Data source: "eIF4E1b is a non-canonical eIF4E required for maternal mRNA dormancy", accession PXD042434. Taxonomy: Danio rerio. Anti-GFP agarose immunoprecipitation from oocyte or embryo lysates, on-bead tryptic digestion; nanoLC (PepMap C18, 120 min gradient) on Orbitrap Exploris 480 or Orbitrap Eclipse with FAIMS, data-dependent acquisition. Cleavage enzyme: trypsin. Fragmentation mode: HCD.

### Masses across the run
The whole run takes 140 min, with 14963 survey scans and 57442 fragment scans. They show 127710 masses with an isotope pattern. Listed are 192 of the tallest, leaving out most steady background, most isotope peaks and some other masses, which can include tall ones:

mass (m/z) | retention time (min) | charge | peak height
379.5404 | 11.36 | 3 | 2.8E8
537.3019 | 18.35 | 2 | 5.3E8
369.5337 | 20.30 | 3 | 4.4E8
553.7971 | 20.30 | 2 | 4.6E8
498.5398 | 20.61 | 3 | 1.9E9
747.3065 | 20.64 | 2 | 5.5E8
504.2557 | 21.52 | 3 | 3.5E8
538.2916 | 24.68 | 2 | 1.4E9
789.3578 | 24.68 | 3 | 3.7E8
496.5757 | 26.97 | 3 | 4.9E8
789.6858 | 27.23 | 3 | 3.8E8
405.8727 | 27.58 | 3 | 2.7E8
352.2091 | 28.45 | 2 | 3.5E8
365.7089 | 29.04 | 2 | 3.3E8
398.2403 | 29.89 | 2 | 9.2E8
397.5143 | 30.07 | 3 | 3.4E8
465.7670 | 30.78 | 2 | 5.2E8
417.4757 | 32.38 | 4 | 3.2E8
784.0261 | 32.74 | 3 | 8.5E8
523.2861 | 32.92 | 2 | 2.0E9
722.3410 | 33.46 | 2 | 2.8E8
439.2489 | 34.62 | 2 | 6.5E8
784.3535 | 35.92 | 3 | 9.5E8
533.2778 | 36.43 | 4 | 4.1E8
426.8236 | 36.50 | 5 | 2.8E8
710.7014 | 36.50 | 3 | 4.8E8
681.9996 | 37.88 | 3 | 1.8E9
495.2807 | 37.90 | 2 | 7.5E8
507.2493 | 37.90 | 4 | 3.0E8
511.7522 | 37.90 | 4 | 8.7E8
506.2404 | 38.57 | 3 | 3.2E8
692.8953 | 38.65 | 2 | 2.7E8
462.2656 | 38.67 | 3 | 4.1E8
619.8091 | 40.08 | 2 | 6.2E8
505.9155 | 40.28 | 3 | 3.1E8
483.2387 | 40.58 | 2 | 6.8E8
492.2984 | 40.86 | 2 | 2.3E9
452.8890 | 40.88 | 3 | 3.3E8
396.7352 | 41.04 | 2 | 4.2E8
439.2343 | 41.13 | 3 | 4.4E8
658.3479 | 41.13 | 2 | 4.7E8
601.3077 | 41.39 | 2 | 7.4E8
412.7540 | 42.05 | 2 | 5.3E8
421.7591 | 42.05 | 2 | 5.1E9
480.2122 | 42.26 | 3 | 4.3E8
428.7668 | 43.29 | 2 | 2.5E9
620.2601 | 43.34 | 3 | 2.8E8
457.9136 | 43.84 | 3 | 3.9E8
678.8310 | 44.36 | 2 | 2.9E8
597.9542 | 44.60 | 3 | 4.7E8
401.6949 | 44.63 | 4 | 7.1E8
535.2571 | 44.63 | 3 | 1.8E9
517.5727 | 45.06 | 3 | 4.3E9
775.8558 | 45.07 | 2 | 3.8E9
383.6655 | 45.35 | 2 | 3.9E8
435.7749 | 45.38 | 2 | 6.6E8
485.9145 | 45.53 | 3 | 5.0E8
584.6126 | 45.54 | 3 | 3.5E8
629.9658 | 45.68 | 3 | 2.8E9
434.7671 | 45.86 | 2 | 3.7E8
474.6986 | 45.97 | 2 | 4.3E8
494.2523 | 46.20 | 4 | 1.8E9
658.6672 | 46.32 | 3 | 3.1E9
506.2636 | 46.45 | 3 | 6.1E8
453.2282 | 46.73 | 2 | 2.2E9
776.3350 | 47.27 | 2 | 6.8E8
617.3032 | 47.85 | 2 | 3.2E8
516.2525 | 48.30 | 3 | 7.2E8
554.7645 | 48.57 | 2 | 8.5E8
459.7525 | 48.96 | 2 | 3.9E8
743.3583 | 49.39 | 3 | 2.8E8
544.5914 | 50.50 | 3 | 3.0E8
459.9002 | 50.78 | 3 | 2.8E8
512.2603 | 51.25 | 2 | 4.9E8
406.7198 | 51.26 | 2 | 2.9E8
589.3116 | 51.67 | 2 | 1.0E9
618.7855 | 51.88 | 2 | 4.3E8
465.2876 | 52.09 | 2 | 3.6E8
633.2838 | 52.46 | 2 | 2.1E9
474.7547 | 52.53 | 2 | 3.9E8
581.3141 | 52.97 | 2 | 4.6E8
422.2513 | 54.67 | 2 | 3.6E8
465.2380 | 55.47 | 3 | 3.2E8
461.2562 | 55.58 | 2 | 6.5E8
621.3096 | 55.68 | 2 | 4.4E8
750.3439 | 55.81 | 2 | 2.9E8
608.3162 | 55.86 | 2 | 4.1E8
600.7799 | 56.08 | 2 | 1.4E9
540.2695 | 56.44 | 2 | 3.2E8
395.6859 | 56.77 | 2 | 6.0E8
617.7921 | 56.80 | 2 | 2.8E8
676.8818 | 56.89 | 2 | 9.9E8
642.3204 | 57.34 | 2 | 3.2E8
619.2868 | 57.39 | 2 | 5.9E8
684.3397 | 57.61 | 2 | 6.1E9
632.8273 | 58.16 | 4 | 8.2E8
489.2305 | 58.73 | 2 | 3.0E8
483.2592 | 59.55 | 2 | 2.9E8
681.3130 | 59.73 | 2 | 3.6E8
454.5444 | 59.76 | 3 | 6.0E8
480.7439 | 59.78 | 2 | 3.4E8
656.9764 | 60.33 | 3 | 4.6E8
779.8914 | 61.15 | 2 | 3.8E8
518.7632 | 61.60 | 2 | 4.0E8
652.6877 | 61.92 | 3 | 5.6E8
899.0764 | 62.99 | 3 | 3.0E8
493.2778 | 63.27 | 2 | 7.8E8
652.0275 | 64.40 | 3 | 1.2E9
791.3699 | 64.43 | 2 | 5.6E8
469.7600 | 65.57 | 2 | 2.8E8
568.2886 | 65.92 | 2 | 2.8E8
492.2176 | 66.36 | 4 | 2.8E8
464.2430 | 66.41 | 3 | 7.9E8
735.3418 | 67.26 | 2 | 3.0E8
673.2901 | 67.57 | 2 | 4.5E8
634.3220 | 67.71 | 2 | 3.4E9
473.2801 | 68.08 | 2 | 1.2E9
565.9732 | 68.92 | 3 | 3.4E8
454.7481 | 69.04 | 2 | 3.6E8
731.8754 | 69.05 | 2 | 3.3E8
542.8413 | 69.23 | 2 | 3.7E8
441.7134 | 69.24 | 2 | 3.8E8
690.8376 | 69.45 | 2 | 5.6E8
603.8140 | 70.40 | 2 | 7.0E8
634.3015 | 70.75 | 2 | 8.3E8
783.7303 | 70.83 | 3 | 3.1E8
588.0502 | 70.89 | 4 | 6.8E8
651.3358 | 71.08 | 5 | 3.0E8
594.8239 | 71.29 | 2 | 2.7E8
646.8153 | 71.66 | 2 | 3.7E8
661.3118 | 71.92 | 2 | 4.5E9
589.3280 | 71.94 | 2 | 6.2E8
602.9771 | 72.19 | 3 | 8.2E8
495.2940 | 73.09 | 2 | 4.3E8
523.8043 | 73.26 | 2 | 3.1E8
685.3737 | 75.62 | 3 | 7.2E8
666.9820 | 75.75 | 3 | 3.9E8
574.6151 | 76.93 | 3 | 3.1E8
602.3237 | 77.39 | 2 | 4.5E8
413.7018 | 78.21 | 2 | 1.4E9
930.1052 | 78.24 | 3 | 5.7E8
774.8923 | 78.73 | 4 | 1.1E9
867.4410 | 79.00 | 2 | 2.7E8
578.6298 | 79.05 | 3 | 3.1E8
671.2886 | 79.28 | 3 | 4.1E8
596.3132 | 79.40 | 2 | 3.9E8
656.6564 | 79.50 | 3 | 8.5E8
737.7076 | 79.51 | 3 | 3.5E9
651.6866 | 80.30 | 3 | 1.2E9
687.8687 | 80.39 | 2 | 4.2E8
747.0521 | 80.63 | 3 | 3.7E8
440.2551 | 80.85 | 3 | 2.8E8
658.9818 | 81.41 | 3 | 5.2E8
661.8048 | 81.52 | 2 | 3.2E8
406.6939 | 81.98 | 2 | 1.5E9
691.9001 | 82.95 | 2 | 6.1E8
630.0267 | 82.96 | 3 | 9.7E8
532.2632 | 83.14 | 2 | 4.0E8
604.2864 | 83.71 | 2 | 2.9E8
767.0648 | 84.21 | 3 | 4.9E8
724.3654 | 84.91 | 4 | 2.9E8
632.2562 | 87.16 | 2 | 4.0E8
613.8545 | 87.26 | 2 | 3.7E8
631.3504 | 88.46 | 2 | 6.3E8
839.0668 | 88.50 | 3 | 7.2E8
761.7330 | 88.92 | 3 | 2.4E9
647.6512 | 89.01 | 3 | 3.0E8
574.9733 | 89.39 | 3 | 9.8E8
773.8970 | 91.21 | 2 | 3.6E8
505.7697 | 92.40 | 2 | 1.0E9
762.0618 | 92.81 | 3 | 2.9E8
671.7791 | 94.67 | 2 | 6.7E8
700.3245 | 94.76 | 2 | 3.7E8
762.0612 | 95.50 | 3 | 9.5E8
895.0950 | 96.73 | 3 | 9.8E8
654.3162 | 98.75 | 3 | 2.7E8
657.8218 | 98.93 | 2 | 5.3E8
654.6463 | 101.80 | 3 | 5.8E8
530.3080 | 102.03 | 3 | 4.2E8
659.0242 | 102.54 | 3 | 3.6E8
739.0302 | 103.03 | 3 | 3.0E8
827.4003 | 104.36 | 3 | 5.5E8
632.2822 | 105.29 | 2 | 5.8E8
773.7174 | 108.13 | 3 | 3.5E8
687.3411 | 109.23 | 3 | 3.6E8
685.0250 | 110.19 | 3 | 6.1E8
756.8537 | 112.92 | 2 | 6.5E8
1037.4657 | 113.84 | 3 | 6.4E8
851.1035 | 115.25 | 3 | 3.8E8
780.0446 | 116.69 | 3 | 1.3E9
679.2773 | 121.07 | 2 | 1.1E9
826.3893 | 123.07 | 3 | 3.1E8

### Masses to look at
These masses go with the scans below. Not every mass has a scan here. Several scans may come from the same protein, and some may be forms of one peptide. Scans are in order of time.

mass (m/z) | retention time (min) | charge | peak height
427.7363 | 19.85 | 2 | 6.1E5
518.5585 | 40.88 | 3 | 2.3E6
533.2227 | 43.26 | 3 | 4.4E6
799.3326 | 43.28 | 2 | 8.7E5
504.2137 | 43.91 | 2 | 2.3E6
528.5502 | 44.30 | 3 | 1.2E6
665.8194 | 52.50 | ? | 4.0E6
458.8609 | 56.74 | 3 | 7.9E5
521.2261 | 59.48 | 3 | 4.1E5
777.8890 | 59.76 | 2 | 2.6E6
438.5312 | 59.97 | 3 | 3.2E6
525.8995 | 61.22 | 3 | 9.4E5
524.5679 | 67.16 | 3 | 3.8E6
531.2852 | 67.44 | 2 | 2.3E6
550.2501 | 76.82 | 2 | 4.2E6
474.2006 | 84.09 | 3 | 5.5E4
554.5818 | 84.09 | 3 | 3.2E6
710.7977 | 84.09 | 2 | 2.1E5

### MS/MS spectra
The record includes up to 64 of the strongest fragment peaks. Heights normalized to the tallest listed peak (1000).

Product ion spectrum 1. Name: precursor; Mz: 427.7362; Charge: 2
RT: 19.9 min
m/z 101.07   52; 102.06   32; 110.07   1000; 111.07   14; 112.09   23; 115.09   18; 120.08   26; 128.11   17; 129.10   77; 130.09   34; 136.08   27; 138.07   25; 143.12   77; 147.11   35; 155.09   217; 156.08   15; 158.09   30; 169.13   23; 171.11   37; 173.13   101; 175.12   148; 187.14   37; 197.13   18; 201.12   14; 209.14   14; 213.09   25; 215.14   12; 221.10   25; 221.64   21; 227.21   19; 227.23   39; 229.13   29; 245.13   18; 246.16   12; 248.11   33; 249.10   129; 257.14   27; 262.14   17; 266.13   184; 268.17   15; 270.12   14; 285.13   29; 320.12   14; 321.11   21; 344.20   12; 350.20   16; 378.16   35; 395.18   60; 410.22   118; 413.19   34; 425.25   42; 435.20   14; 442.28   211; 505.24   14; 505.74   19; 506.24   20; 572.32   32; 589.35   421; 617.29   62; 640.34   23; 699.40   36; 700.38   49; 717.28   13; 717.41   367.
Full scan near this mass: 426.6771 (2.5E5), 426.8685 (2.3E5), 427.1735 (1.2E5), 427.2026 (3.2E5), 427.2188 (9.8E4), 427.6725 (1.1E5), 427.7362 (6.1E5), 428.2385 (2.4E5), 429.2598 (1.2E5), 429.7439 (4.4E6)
Peaks accounted for: 101.07 is immonium Q, 110.07 is immonium H, 112.09 is immonium R-17, 120.08 is immonium F, 143.12 is internal VA-28, 158.09 is y1-17, 169.13 is internal PV-28, 171.11 is internal VA, 175.12 is y1, 197.13 is internal PV, 221.64 is y4(2+), 229.13 is y2-17, 245.13 is internal FP, 246.16 is y2, 248.11 is b2-18, 249.10 is b2-17, 266.13 is b2, 268.17 is internal PVA, 344.20 is internal FPV, 395.18 is b3-18, 413.19 is b3, 425.25 is y4-17, 442.28 is y4, 572.32 is y5-17, 589.35 is y5, 700.38 is y6-17, 717.41 is y6
Possible sequences:
- HQFPVAR 99%
Protein: Mannosyl-oligosaccharide glucosidase isoform X1 (mogs, A0AC58JCS0)

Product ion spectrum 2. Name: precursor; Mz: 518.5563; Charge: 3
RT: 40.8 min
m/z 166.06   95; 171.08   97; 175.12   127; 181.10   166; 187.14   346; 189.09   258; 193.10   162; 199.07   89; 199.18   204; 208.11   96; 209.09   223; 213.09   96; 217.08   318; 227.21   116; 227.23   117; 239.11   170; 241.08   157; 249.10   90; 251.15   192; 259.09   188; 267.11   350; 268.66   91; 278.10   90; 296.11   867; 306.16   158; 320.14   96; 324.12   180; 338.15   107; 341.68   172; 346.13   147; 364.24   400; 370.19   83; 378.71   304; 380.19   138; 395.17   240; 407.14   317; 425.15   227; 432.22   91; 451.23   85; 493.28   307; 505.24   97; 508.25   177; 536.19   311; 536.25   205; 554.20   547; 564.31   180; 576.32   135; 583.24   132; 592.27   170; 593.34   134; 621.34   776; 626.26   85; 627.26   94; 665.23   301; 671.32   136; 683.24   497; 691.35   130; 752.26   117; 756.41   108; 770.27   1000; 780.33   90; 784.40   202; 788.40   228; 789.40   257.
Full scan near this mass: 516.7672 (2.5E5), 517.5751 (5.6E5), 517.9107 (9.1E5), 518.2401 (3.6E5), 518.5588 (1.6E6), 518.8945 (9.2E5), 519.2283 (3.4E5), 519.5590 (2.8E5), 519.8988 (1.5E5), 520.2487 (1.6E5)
Peaks accounted for: 189.09 is internal SE-28, 199.07 is internal SE-18, 199.18 is a2, 217.08 is internal SE, 239.11 is internal HE-28, 241.08 is internal EE-18, 249.10 is internal HE-18, 251.15 is internal IH, 259.09 is internal EE, 267.11 is internal HE, 278.10 is y2-18, 296.11 is y2, 320.14 is internal HEA-18, 338.15 is internal HEA, 346.13 is internal SEE, 364.24 is b3, 380.19 is internal IHE, 395.17 is internal HEAG, 407.14 is y3-18, 425.15 is y3, 451.23 is internal IHEA, 493.28 is b4, 536.19 is y4-18, 554.20 is y4, 564.31 is b5, 593.34 is a6, 621.34 is b6, 665.23 is y5-18, 683.24 is y5, 752.26 is y6-18, 756.41 is a7, 770.27 is y6, 784.40 is b7
Possible sequences:
- IIHEAGYSEEEC[+45.9877]K 90%
Protein: a variant or close relative of Guanine nucleotide-binding protein G(i) subunit alpha-2 (gnai2a, Q6TNT8)

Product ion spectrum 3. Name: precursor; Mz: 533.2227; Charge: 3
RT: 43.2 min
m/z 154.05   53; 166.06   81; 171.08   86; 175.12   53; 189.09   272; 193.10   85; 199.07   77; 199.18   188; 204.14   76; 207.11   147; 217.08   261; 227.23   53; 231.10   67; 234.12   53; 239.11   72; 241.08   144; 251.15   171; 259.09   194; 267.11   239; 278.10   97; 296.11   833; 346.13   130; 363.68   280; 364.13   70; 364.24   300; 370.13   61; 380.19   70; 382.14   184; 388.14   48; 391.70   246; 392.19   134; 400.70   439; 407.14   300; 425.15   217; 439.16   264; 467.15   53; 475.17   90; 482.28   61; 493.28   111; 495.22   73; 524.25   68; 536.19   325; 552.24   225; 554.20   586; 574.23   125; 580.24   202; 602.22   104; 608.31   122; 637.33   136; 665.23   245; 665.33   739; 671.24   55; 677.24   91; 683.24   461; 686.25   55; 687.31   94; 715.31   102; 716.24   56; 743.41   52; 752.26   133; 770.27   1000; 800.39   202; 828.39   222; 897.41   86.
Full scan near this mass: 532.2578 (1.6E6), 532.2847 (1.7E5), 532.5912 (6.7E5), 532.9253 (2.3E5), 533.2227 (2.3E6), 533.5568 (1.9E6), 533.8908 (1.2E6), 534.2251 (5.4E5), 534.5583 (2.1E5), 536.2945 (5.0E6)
Peaks accounted for: 189.09 is internal SE-28, 199.07 is internal SE-18, 199.18 is a2, 217.08 is internal SE, 231.10 is internal EE-28, 239.11 is internal HE-28, 241.08 is internal EE-18, 251.15 is internal IH, 259.09 is internal EE, 267.11 is internal HE, 278.10 is y2-18, 296.11 is y2, 346.13 is internal SEE, 364.13 is internal HED-18, 364.24 is b3, 370.13 is internal EEE-18, 380.19 is internal IHE, 382.14 is internal HED, 388.14 is internal EEE, 407.14 is y3-18, 425.15 is y3, 439.16 is internal HEDG, 475.17 is internal SEEE, 493.28 is b4, 495.22 is internal IHED, 536.19 is y4-18, 554.20 is y4, 608.31 is b5, 637.33 is a6, 665.23 is y5-18, 665.33 is b6, 677.24 is y11-18(2+), 683.24 is y5, 686.25 is y11(2+), 752.26 is y6-18, 770.27 is y6, 800.39 is a7, 828.39 is b7, 897.41 is b8-18
Possible sequences:
- IIHEDGYSEEEC[+45.9877]K 90%
Protein: Guanine nucleotide-binding protein G(i) subunit alpha-2 (gnai2a, Q6TNT8)

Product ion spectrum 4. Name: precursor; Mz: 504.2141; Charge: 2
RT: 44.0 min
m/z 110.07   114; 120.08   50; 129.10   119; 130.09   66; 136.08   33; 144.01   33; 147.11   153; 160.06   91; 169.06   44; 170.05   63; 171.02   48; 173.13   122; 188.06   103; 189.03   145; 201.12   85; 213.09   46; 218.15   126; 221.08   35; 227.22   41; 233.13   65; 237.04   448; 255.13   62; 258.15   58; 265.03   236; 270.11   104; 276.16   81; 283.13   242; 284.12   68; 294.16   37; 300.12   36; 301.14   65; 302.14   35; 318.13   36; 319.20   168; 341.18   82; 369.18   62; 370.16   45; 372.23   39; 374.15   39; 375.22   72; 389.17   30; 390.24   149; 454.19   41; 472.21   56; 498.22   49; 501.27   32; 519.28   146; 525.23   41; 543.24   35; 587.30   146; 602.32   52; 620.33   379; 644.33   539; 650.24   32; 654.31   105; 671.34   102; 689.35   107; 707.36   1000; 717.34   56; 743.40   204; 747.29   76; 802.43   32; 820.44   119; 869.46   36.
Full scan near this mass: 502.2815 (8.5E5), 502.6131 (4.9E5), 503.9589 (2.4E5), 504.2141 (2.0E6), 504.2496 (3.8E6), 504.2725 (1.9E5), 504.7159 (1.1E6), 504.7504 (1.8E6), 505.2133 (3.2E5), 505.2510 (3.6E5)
Peaks accounted for: 129.10 is y1-18, 130.09 is y1-17, 147.11 is y1, 237.04 is a2, 258.15 is y2-18, 265.03 is b2, 270.11 is internal GPD, 276.16 is y2, 294.16 is y5(2+), 369.18 is internal VGPD, 375.22 is y3, 587.30 is y5, 644.33 is y6, 743.40 is y7
Possible sequences:
- DC[+45.9877]VGPDVEK 90%
Protein: Phosphoglycerate kinase (pgk1, Q7ZV29)

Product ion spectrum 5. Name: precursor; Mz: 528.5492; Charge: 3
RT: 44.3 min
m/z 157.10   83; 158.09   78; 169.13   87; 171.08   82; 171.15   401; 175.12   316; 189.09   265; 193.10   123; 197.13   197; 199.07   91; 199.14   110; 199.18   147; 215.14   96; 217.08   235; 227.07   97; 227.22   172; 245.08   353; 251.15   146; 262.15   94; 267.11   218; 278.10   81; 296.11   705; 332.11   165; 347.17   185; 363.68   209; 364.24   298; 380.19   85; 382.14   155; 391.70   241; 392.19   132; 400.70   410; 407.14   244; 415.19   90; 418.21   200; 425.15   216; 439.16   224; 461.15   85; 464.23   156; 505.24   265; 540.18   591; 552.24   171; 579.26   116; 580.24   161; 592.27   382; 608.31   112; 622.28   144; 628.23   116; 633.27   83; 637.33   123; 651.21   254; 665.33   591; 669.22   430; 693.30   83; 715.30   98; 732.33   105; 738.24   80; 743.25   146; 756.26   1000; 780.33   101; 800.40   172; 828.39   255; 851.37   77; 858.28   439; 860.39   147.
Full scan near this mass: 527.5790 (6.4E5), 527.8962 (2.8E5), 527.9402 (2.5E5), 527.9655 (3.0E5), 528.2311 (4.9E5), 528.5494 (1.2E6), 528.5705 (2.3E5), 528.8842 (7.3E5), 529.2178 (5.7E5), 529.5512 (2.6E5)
Peaks accounted for: 199.18 is a2, 278.10 is y2-18, 296.11 is y2, 332.11 is internal SED, 364.24 is b3, 380.19 is internal IHE, 382.14 is internal HED, 407.14 is y3-18, 425.15 is y3, 439.16 is internal HEDG, 461.15 is internal SEDE, 540.18 is y4, 608.31 is b5, 637.33 is a6, 651.21 is y5-18, 665.33 is b6, 669.22 is y5, 738.24 is y6-18, 756.26 is y6, 800.40 is a7, 828.39 is b7
Possible sequences:
- IIHEDGYSEDEC[+45.9877]K 90%
Protein: a variant or close relative of Guanine nucleotide-binding protein G(i) subunit alpha-2 (gnai2a, Q6TNT8)

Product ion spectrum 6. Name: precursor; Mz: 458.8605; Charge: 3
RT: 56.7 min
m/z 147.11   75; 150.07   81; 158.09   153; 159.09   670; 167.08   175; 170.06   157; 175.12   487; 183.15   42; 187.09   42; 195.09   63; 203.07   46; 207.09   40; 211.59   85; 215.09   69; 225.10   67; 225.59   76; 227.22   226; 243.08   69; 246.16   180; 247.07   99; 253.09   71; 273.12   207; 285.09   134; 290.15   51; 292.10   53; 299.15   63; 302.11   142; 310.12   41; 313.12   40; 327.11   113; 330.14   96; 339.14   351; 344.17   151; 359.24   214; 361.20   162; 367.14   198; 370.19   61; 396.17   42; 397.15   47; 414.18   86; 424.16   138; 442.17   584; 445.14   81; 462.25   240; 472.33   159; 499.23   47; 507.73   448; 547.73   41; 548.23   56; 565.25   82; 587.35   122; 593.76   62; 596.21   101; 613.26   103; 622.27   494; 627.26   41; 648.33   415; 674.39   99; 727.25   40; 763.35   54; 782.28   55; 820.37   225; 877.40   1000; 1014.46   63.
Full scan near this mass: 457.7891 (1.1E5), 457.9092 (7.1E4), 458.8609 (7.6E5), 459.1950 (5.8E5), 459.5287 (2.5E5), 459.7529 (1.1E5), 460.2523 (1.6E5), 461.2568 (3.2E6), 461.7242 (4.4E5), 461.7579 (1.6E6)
Peaks accounted for: 158.09 is y1-17, 159.09 is immonium W, 175.12 is y1, 195.09 is internal HG, 225.10 is internal DH-28, 253.09 is internal DH, 302.11 is internal DW, 310.12 is internal GDH, 344.17 is y2-17, 361.20 is y2, 367.14 is internal GGDH, 462.25 is y3, 507.73 is y8(2+), 565.25 is y9(2+), 593.76 is y10(2+), 613.26 is y11-18(2+), 622.27 is y11(2+), 648.33 is y4, 727.25 is b8, 763.35 is y5, 820.37 is y6, 877.40 is y7, 1014.46 is y8
Possible sequences:
- MGGDHGGDWTWR 99%
Protein: Mannosyl-oligosaccharide glucosidase isoform X1 (mogs, A0AC58JCS0)

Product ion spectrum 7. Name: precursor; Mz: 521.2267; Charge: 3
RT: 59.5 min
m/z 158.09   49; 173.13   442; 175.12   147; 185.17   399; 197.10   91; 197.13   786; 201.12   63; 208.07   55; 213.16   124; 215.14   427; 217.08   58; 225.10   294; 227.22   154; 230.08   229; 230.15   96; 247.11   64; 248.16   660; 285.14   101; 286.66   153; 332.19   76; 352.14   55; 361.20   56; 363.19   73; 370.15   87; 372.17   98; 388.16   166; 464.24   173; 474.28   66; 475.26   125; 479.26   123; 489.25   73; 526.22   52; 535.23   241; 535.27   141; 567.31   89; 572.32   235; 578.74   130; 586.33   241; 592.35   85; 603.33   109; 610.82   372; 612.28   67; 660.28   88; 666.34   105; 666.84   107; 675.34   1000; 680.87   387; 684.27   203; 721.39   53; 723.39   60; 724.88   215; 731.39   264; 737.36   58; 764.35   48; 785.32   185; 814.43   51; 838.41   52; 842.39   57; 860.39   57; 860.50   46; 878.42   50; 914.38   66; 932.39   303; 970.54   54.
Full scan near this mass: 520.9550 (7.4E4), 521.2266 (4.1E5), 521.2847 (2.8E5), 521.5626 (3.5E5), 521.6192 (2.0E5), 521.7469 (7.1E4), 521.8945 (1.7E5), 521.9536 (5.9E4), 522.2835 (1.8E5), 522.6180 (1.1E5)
Peaks accounted for: 215.14 is a2, 230.15 is y2-18, 248.16 is y2, 363.19 is y3, 370.15 is internal YSH-18, 372.17 is internal SHF, 388.16 is internal YSH, 464.24 is y4, 526.22 is y9-18(2+), 535.23 is y9(2+), 535.27 is y5, 578.74 is y10(2+), 612.28 is b5-18, 660.28 is y11(2+), 684.27 is y6, 785.32 is y7, 860.39 is b7-18, 914.38 is y8-18, 932.39 is y8
Possible sequences:
- EIYSHFTC[+45.9877]ATDTK 90%
Protein: a variant or close relative of Guanine nucleotide-binding protein G(i) subunit alpha-2 (gnai2a, Q6TNT8)

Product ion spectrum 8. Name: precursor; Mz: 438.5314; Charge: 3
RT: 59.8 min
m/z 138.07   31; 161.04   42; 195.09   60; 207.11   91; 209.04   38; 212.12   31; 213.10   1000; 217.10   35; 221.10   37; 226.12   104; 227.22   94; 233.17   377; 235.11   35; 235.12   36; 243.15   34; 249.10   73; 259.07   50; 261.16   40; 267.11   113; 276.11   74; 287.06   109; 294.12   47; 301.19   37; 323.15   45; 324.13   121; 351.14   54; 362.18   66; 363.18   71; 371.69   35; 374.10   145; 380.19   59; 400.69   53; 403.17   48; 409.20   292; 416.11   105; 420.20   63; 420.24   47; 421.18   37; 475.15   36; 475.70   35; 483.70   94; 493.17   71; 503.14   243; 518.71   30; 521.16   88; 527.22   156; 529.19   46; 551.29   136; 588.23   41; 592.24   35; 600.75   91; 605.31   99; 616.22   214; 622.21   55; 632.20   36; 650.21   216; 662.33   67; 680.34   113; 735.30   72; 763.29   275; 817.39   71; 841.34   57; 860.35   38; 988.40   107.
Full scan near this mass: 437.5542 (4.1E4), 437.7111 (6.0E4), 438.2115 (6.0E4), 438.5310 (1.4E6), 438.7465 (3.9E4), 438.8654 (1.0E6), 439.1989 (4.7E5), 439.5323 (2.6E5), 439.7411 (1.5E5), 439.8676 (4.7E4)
Peaks accounted for: 400.69 is y7-17(2+), 409.20 is y7(2+), 483.70 is y8(2+), 592.24 is y10-17(2+), 600.75 is y10(2+), 817.39 is y7
Possible sequences:
- IAYC[+45.9877]FESAAHR 40%
Protein: GDP-fucose protein O-fucosyltransferase 1 (pofut1, F1R676), if the peptide is right

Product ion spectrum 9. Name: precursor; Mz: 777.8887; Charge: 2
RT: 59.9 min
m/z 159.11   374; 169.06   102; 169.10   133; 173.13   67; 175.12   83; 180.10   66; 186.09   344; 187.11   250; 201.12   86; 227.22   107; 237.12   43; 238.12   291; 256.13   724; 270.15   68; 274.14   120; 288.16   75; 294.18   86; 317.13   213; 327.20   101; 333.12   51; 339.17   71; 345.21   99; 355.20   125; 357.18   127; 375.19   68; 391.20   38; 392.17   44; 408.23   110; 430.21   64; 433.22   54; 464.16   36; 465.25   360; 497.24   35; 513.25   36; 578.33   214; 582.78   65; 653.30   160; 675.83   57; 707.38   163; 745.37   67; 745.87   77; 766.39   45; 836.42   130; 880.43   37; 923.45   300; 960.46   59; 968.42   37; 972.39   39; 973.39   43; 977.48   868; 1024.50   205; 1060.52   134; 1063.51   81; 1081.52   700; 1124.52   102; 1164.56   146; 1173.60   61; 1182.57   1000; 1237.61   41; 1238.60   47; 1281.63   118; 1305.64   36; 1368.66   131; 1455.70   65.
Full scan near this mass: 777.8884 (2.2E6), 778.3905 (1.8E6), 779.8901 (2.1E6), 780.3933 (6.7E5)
Peaks accounted for: 159.11 is a2, 169.10 is b2-18, 173.13 is internal VT-28, 187.11 is b2, 201.12 is internal VT, 256.13 is b3-18, 270.15 is internal SVT-18, 274.14 is b3, 288.16 is internal SVT, 294.18 is y2, 355.20 is b4-18, 375.19 is internal SSVT, 391.20 is y3-17, 408.23 is y3, 465.25 is y4, 578.33 is y5, 582.78 is y11-18(2+), 675.83 is y13-18(2+), 707.38 is y6, 836.42 is y7, 923.45 is y8, 1024.50 is y9, 1063.51 is y10-18, 1081.52 is y10, 1164.56 is y11-18, 1182.57 is y11, 1281.63 is y12, 1368.66 is y13, 1455.70 is y14
Possible sequences:
- VSSVTGTSEELGNFK 99%
Protein: Mannosyl-oligosaccharide glucosidase isoform X1 (mogs, A0AC58JCS0)
Probably mixed in: GQMLM(ox)PNIGYGSNR (2+), giving 175.12 is y1, 186.09 is b2, 317.13 is b3, 430.21 is b4, 433.22 is y4, 653.30 is y6, 766.39 is y7, 880.43 is y8, 977.48 is y9, 1124.52 is y10

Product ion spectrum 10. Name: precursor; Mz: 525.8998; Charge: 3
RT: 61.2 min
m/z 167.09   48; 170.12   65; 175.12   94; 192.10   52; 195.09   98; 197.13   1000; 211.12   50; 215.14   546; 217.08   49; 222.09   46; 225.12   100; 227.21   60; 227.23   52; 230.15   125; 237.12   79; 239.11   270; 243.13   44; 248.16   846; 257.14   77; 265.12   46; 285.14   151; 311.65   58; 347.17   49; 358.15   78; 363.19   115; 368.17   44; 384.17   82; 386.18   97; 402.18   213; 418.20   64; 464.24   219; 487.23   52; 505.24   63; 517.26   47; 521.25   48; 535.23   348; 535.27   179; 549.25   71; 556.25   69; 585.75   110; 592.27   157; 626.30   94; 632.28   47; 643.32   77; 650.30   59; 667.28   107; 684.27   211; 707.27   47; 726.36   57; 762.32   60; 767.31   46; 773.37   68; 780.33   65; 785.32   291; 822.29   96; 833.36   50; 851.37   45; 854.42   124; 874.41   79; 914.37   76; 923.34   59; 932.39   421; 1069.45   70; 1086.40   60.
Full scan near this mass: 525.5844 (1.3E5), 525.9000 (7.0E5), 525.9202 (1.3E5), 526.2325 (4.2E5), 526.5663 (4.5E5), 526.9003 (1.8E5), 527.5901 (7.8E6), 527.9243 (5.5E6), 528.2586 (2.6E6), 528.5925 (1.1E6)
Peaks accounted for: 211.12 is internal TH-28, 215.14 is a2, 217.08 is internal TD, 225.12 is b2-18, 230.15 is y2-18, 237.12 is internal YT-28, 239.11 is internal TH, 243.13 is b2, 248.16 is y2, 257.14 is internal HF-28, 265.12 is internal YT, 285.14 is internal HF, 363.19 is y3, 368.17 is internal THF-18, 384.17 is internal YTH-18, 386.18 is internal THF, 402.18 is internal YTH, 464.24 is y4, 487.23 is internal THFT, 517.26 is y5-18, 535.23 is y9(2+), 535.27 is y5, 549.25 is internal YTHF, 585.75 is y10(2+), 626.30 is b5-18, 667.28 is y11(2+), 684.27 is y6, 767.31 is y7-18, 773.37 is b6-18, 785.32 is y7, 874.41 is b7-18, 914.37 is y8-18, 932.39 is y8, 1069.45 is y9
Possible sequences:
- EIYTHFTC[+45.9877]ATDTK 90%
Protein: a variant or close relative of Guanine nucleotide-binding protein G(i) subunit alpha-2 (gnai2a, Q6TNT8)

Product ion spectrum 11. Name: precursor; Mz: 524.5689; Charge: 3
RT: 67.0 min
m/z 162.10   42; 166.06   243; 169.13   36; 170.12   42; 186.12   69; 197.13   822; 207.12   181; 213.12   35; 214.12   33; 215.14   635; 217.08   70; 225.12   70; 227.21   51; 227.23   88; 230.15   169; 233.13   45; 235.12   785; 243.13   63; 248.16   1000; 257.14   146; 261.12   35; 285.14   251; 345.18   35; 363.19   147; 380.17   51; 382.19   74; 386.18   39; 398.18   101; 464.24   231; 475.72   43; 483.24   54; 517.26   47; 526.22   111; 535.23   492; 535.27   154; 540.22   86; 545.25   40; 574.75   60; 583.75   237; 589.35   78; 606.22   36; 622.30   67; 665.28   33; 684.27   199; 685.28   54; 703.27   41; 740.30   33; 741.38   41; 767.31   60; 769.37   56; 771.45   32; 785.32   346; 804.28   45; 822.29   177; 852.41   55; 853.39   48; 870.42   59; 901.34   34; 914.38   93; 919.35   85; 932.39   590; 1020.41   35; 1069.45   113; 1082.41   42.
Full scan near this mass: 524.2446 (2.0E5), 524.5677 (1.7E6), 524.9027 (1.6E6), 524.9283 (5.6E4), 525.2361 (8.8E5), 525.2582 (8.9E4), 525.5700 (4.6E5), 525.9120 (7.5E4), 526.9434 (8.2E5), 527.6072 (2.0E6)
Peaks accounted for: 207.12 is internal PH-28, 215.14 is a2, 217.08 is internal TD, 225.12 is b2-18, 230.15 is y2-18, 233.13 is internal YP-28, 235.12 is internal PH, 243.13 is b2, 248.16 is y2, 257.14 is internal HF-28, 261.12 is internal YP, 285.14 is internal HF, 345.18 is y3-18, 363.19 is y3, 382.19 is internal PHF, 386.18 is internal HFT, 398.18 is internal YPH, 464.24 is y4, 483.24 is internal PHFT, 517.26 is y5-18, 526.22 is y9-18(2+), 535.23 is y9(2+), 535.27 is y5, 545.25 is internal YPHF, 574.75 is y10-18(2+), 583.75 is y10(2+), 622.30 is b5-18, 665.28 is y11(2+), 684.27 is y6, 703.27 is internal PHFTC[+45.9877]A, 767.31 is y7-18, 769.37 is b6-18, 785.32 is y7, 870.42 is b7-18, 914.38 is y8-18, 932.39 is y8, 1069.45 is y9
Possible sequences:
- EIYPHFTC[+45.9877]ATDTK 90%
Protein: Guanine nucleotide-binding protein G(i) subunit alpha-2 (gnai2a, Q6TNT8)

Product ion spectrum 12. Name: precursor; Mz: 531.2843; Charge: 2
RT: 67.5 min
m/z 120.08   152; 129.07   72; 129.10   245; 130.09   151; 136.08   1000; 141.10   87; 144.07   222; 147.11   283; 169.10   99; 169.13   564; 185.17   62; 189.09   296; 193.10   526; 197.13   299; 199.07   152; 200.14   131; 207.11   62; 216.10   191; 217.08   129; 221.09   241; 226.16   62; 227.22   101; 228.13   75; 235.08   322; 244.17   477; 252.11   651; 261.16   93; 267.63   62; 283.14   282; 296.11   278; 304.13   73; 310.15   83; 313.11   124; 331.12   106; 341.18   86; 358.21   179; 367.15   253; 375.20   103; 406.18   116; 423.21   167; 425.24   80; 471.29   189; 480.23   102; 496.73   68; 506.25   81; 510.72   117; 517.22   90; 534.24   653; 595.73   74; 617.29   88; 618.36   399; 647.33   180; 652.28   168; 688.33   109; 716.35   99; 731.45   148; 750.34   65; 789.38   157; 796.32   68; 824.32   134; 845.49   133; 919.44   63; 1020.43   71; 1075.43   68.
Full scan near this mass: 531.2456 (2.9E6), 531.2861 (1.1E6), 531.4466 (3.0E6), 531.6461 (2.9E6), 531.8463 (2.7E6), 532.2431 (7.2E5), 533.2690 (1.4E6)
Peaks accounted for: 120.08 is immonium F, 129.10 is y1-18, 130.09 is y1-17, 147.11 is y1, 189.09 is a2, 199.07 is b2-18, 217.08 is b2, 226.16 is y2-18, 244.17 is y2, 313.11 is b3-18, 331.12 is b3, 341.18 is y3-17, 358.21 is y3, 375.20 is internal NLF, 471.29 is y4, 618.36 is y5, 731.45 is y6, 845.49 is y7
Possible sequences:
- DTNLFLNPK 99%
Protein: Mannosyl-oligosaccharide glucosidase isoform X1 (mogs, A0AC58JCS0)

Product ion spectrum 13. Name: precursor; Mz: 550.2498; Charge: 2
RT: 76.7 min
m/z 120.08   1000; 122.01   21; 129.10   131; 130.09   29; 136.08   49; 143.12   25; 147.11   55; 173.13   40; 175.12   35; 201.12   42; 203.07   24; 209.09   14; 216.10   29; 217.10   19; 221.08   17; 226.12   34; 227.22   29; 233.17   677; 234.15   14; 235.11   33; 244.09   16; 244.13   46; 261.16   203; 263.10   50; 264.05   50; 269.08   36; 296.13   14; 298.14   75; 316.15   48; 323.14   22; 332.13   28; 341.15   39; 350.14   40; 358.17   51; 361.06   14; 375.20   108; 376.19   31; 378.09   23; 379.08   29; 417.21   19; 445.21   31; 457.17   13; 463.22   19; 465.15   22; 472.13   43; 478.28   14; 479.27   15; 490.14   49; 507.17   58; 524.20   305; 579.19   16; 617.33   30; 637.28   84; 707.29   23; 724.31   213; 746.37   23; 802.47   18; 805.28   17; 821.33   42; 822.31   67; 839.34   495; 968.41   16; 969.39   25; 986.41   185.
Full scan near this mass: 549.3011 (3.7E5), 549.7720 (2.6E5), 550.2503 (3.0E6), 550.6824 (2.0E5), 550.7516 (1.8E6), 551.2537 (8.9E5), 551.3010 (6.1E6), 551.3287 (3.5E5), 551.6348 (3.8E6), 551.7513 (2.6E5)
Peaks accounted for: 120.08 is immonium F, 129.10 is y1-18, 130.09 is y1-17, 147.11 is y1, 173.13 is internal SI-28, 201.12 is internal SI, 203.07 is internal DS, 233.17 is a2, 235.11 is internal FD-28, 244.13 is y2-17, 261.16 is b2, 263.10 is internal FD, 264.05 is internal C[+45.9877]N, 298.14 is internal DSI-18, 316.15 is internal DSI, 332.13 is internal FDS-18, 350.14 is internal FDS, 358.17 is b3-18, 375.20 is y3, 376.19 is b3, 378.09 is internal C[+45.9877]NN, 445.21 is b4-18, 463.22 is b4, 465.15 is internal DSIC[+45.9877], 507.17 is y4-17, 524.20 is y4, 637.28 is y5, 707.29 is b6-18, 724.31 is y6, 821.33 is b7-18, 822.31 is b7-17, 839.34 is b7, 968.41 is y8-18, 969.39 is y8-17, 986.41 is y8
Possible sequences:
- LFDSIC[+45.9877]NNK 90%
Protein: Guanine nucleotide-binding protein G(i) subunit alpha-2 (gnai2a, Q6TNT8)

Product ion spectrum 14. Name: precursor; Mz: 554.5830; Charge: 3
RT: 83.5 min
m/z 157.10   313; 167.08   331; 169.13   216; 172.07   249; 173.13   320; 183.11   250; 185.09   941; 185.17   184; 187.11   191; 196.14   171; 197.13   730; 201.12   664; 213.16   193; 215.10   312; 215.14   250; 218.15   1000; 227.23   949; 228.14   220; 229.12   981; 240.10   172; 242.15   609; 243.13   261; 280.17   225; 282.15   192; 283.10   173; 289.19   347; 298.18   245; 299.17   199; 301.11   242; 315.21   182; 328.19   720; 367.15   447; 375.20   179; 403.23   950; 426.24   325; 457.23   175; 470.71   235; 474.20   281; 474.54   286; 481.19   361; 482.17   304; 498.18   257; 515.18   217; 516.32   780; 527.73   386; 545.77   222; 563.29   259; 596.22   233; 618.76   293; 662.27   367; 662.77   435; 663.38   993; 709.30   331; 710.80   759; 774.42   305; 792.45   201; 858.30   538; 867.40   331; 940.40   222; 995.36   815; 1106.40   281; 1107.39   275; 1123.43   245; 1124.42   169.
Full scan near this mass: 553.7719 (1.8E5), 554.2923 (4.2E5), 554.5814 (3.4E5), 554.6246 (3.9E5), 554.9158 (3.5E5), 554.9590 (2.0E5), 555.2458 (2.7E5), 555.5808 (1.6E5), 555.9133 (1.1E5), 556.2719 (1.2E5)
Peaks accounted for: 201.12 is y2-17, 218.15 is y2, 242.15 is b3, 280.17 is internal PSI-18, 298.18 is internal PSI, 367.15 is y3, 426.24 is b5, 474.20 is y12(3+), 474.54 is y12(3+) isotope, 481.19 is y4, 498.18 is y8(2+), 515.18 is internal HC[+45.9877]LD, 563.29 is internal PSIQH, 596.22 is y5, 618.76 is y10(2+), 662.27 is y11(2+), 662.77 is y11(2+) isotope, 709.30 is y6, 710.80 is y12(2+), 858.30 is y7, 995.36 is y8, 1106.40 is y9-17, 1123.43 is y9
Possible sequences:
- AAVPSIQHC[+45.9877]LDNC[+45.9877]AK 90%
Protein: Phosphoglycerate kinase (pgk1, Q7ZV29)

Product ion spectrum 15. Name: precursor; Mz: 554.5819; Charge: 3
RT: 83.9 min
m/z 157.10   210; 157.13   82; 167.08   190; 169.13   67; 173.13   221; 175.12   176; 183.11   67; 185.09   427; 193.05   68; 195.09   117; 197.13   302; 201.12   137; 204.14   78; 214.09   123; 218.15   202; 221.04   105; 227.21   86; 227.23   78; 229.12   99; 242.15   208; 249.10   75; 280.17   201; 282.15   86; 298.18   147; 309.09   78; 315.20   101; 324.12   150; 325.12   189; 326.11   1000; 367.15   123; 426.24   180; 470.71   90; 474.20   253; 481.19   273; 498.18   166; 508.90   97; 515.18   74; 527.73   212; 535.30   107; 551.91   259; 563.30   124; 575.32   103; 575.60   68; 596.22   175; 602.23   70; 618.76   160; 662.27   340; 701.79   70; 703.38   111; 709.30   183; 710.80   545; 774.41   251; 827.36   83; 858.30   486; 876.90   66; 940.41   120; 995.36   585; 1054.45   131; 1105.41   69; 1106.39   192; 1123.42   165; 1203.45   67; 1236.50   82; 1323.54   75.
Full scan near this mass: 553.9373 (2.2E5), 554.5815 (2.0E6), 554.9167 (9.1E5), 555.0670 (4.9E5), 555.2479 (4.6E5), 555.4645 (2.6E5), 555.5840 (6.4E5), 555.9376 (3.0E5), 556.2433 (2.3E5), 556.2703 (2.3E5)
Same precursor as scan 14 and at about the same time. The peaks in common include that scan's y7, y8, y8(2+), y9, y10(2+), y11(2+), y12(2+) and y12(3+).
Peaks accounted for: 201.12 is y2-17, 218.15 is y2, 242.15 is b3, 280.17 is internal PSI-18, 298.18 is internal PSI, 367.15 is y3, 426.24 is b5, 474.20 is y12(3+), 481.19 is y4, 498.18 is y8(2+), 515.18 is internal HC[+45.9877]LD, 563.30 is internal PSIQH, 596.22 is y5, 618.76 is y10(2+), 662.27 is y11(2+), 701.79 is y12-18(2+), 709.30 is y6, 710.80 is y12(2+), 858.30 is y7, 995.36 is y8, 1105.41 is y9-18, 1106.39 is y9-17, 1123.42 is y9, 1236.50 is y10, 1323.54 is y11
Possible sequences:
- AAVPSIQHC[+45.9877]LDNC[+45.9877]AK 90%
Protein: Phosphoglycerate kinase (pgk1, Q7ZV29)

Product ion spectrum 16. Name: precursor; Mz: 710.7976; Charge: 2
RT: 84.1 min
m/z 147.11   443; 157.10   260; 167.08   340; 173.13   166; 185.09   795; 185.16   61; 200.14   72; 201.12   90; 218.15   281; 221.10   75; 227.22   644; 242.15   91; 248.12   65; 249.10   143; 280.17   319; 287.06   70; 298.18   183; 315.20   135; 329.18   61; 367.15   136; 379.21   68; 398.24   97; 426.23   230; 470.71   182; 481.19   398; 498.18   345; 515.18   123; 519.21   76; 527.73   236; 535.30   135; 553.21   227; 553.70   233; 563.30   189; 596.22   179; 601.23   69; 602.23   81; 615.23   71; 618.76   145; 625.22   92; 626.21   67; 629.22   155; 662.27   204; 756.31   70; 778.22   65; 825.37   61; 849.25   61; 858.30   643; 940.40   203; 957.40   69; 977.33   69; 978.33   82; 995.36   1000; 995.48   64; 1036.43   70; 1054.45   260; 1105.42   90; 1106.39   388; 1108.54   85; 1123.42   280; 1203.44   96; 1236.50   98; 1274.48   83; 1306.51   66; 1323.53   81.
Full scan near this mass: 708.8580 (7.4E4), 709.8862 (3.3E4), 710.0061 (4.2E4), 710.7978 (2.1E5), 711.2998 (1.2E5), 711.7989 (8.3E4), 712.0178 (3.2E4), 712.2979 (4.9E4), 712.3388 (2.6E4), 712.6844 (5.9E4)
Compared with scan 15, this peptide measures about 241.14 Da lighter. The two peak together, so the shorter may have broken off the longer in the ion source. The peaks in common include that scan's y7, y8, y8(2+), y9, y10, y10(2+), y11 and y11(2+). Moved by the same mass: scan 15's b5 to 185.09 (b2 here).
Peaks accounted for: 147.11 is y1, 157.10 is a2, 167.08 is b2-18, 185.09 is b2, 200.14 is y2-18, 201.12 is y2-17, 218.15 is y2, 242.15 is internal IQ, 280.17 is b3-18, 287.06 is internal HC[+45.9877], 298.18 is b3, 329.18 is internal SIQ, 367.15 is y3, 379.21 is internal IQH, 398.24 is a4, 426.23 is b4, 470.71 is b8(2+), 481.19 is y4, 498.18 is y8(2+), 515.18 is internal HC[+45.9877]LD, 519.21 is b9-17(2+), 527.73 is b9(2+), 535.30 is a5, 553.21 is y9-18(2+), 553.70 is y9-17(2+), 563.30 is b5, 596.22 is y5, 602.23 is b10(2+), 618.76 is y10(2+), 662.27 is y11(2+), 825.37 is b7, 858.30 is y7, 940.40 is b8, 978.33 is y8-17, 995.36 is y8, 1036.43 is b9-18, 1054.45 is b9, 1105.42 is y9-18, 1106.39 is y9-17, 1123.42 is y9, 1203.44 is b10, 1236.50 is y10, 1274.48 is b11, 1306.51 is y11-17, 1323.53 is y11
Possible sequences:
- PSIQHC[+45.9877]LDNC[+45.9877]AK 90%
Protein: Phosphoglycerate kinase (pgk1, Q7ZV29)

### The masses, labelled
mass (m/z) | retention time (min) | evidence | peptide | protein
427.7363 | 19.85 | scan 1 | HQFPVAR | mogs
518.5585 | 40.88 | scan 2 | IIHEAGYSEEEC[+45.9877]K | a variant or close relative of gnai2a
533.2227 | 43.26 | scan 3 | IIHEDGYSEEEC[+45.9877]K | gnai2a
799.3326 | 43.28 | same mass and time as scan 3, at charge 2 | IIHEDGYSEEEC[+45.9877]K | gnai2a
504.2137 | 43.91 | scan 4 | DC[+45.9877]VGPDVEK | pgk1
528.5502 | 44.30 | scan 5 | IIHEDGYSEDEC[+45.9877]K | a variant or close relative of gnai2a
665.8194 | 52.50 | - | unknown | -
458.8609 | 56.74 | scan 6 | MGGDHGGDWTWR | mogs
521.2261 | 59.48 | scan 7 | EIYSHFTC[+45.9877]ATDTK | a variant or close relative of gnai2a
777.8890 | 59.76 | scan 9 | VSSVTGTSEELGNFK | mogs
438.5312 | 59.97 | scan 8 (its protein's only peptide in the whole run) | IAYC[+45.9877]FESAAHR (only a guess) | pofut1, if the peptide is right (rests on one peptide)
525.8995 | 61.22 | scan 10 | EIYTHFTC[+45.9877]ATDTK | a variant or close relative of gnai2a
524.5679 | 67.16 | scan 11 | EIYPHFTC[+45.9877]ATDTK | gnai2a
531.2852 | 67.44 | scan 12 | DTNLFLNPK | mogs
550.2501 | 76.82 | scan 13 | LFDSIC[+45.9877]NNK | gnai2a
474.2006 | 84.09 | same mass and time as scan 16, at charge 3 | PSIQHC[+45.9877]LDNC[+45.9877]AK | pgk1
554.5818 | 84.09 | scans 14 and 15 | AAVPSIQHC[+45.9877]LDNC[+45.9877]AK | pgk1
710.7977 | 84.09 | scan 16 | PSIQHC[+45.9877]LDNC[+45.9877]AK | pgk1

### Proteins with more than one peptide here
- Scans 1, 6, 9 and 12: 4 peptides of Mannosyl-oligosaccharide glucosidase isoform X1 (mogs, A0AC58JCS0). These scans cover residues 174-185, 224-238, 562-570 and 670-676 of its 841 residues.
- Scans 2, 3, 5, 7, 10, 11 and 13: 7 peptides of Guanine nucleotide-binding protein G(i) subunit alpha-2 (gnai2a, Q6TNT8) or of its close relatives.
- Scans 4, 14, 15 and 16: 3 peptides of Phosphoglycerate kinase (pgk1, Q7ZV29). These scans cover residues 42-56 and 98-106 of its 417 residues.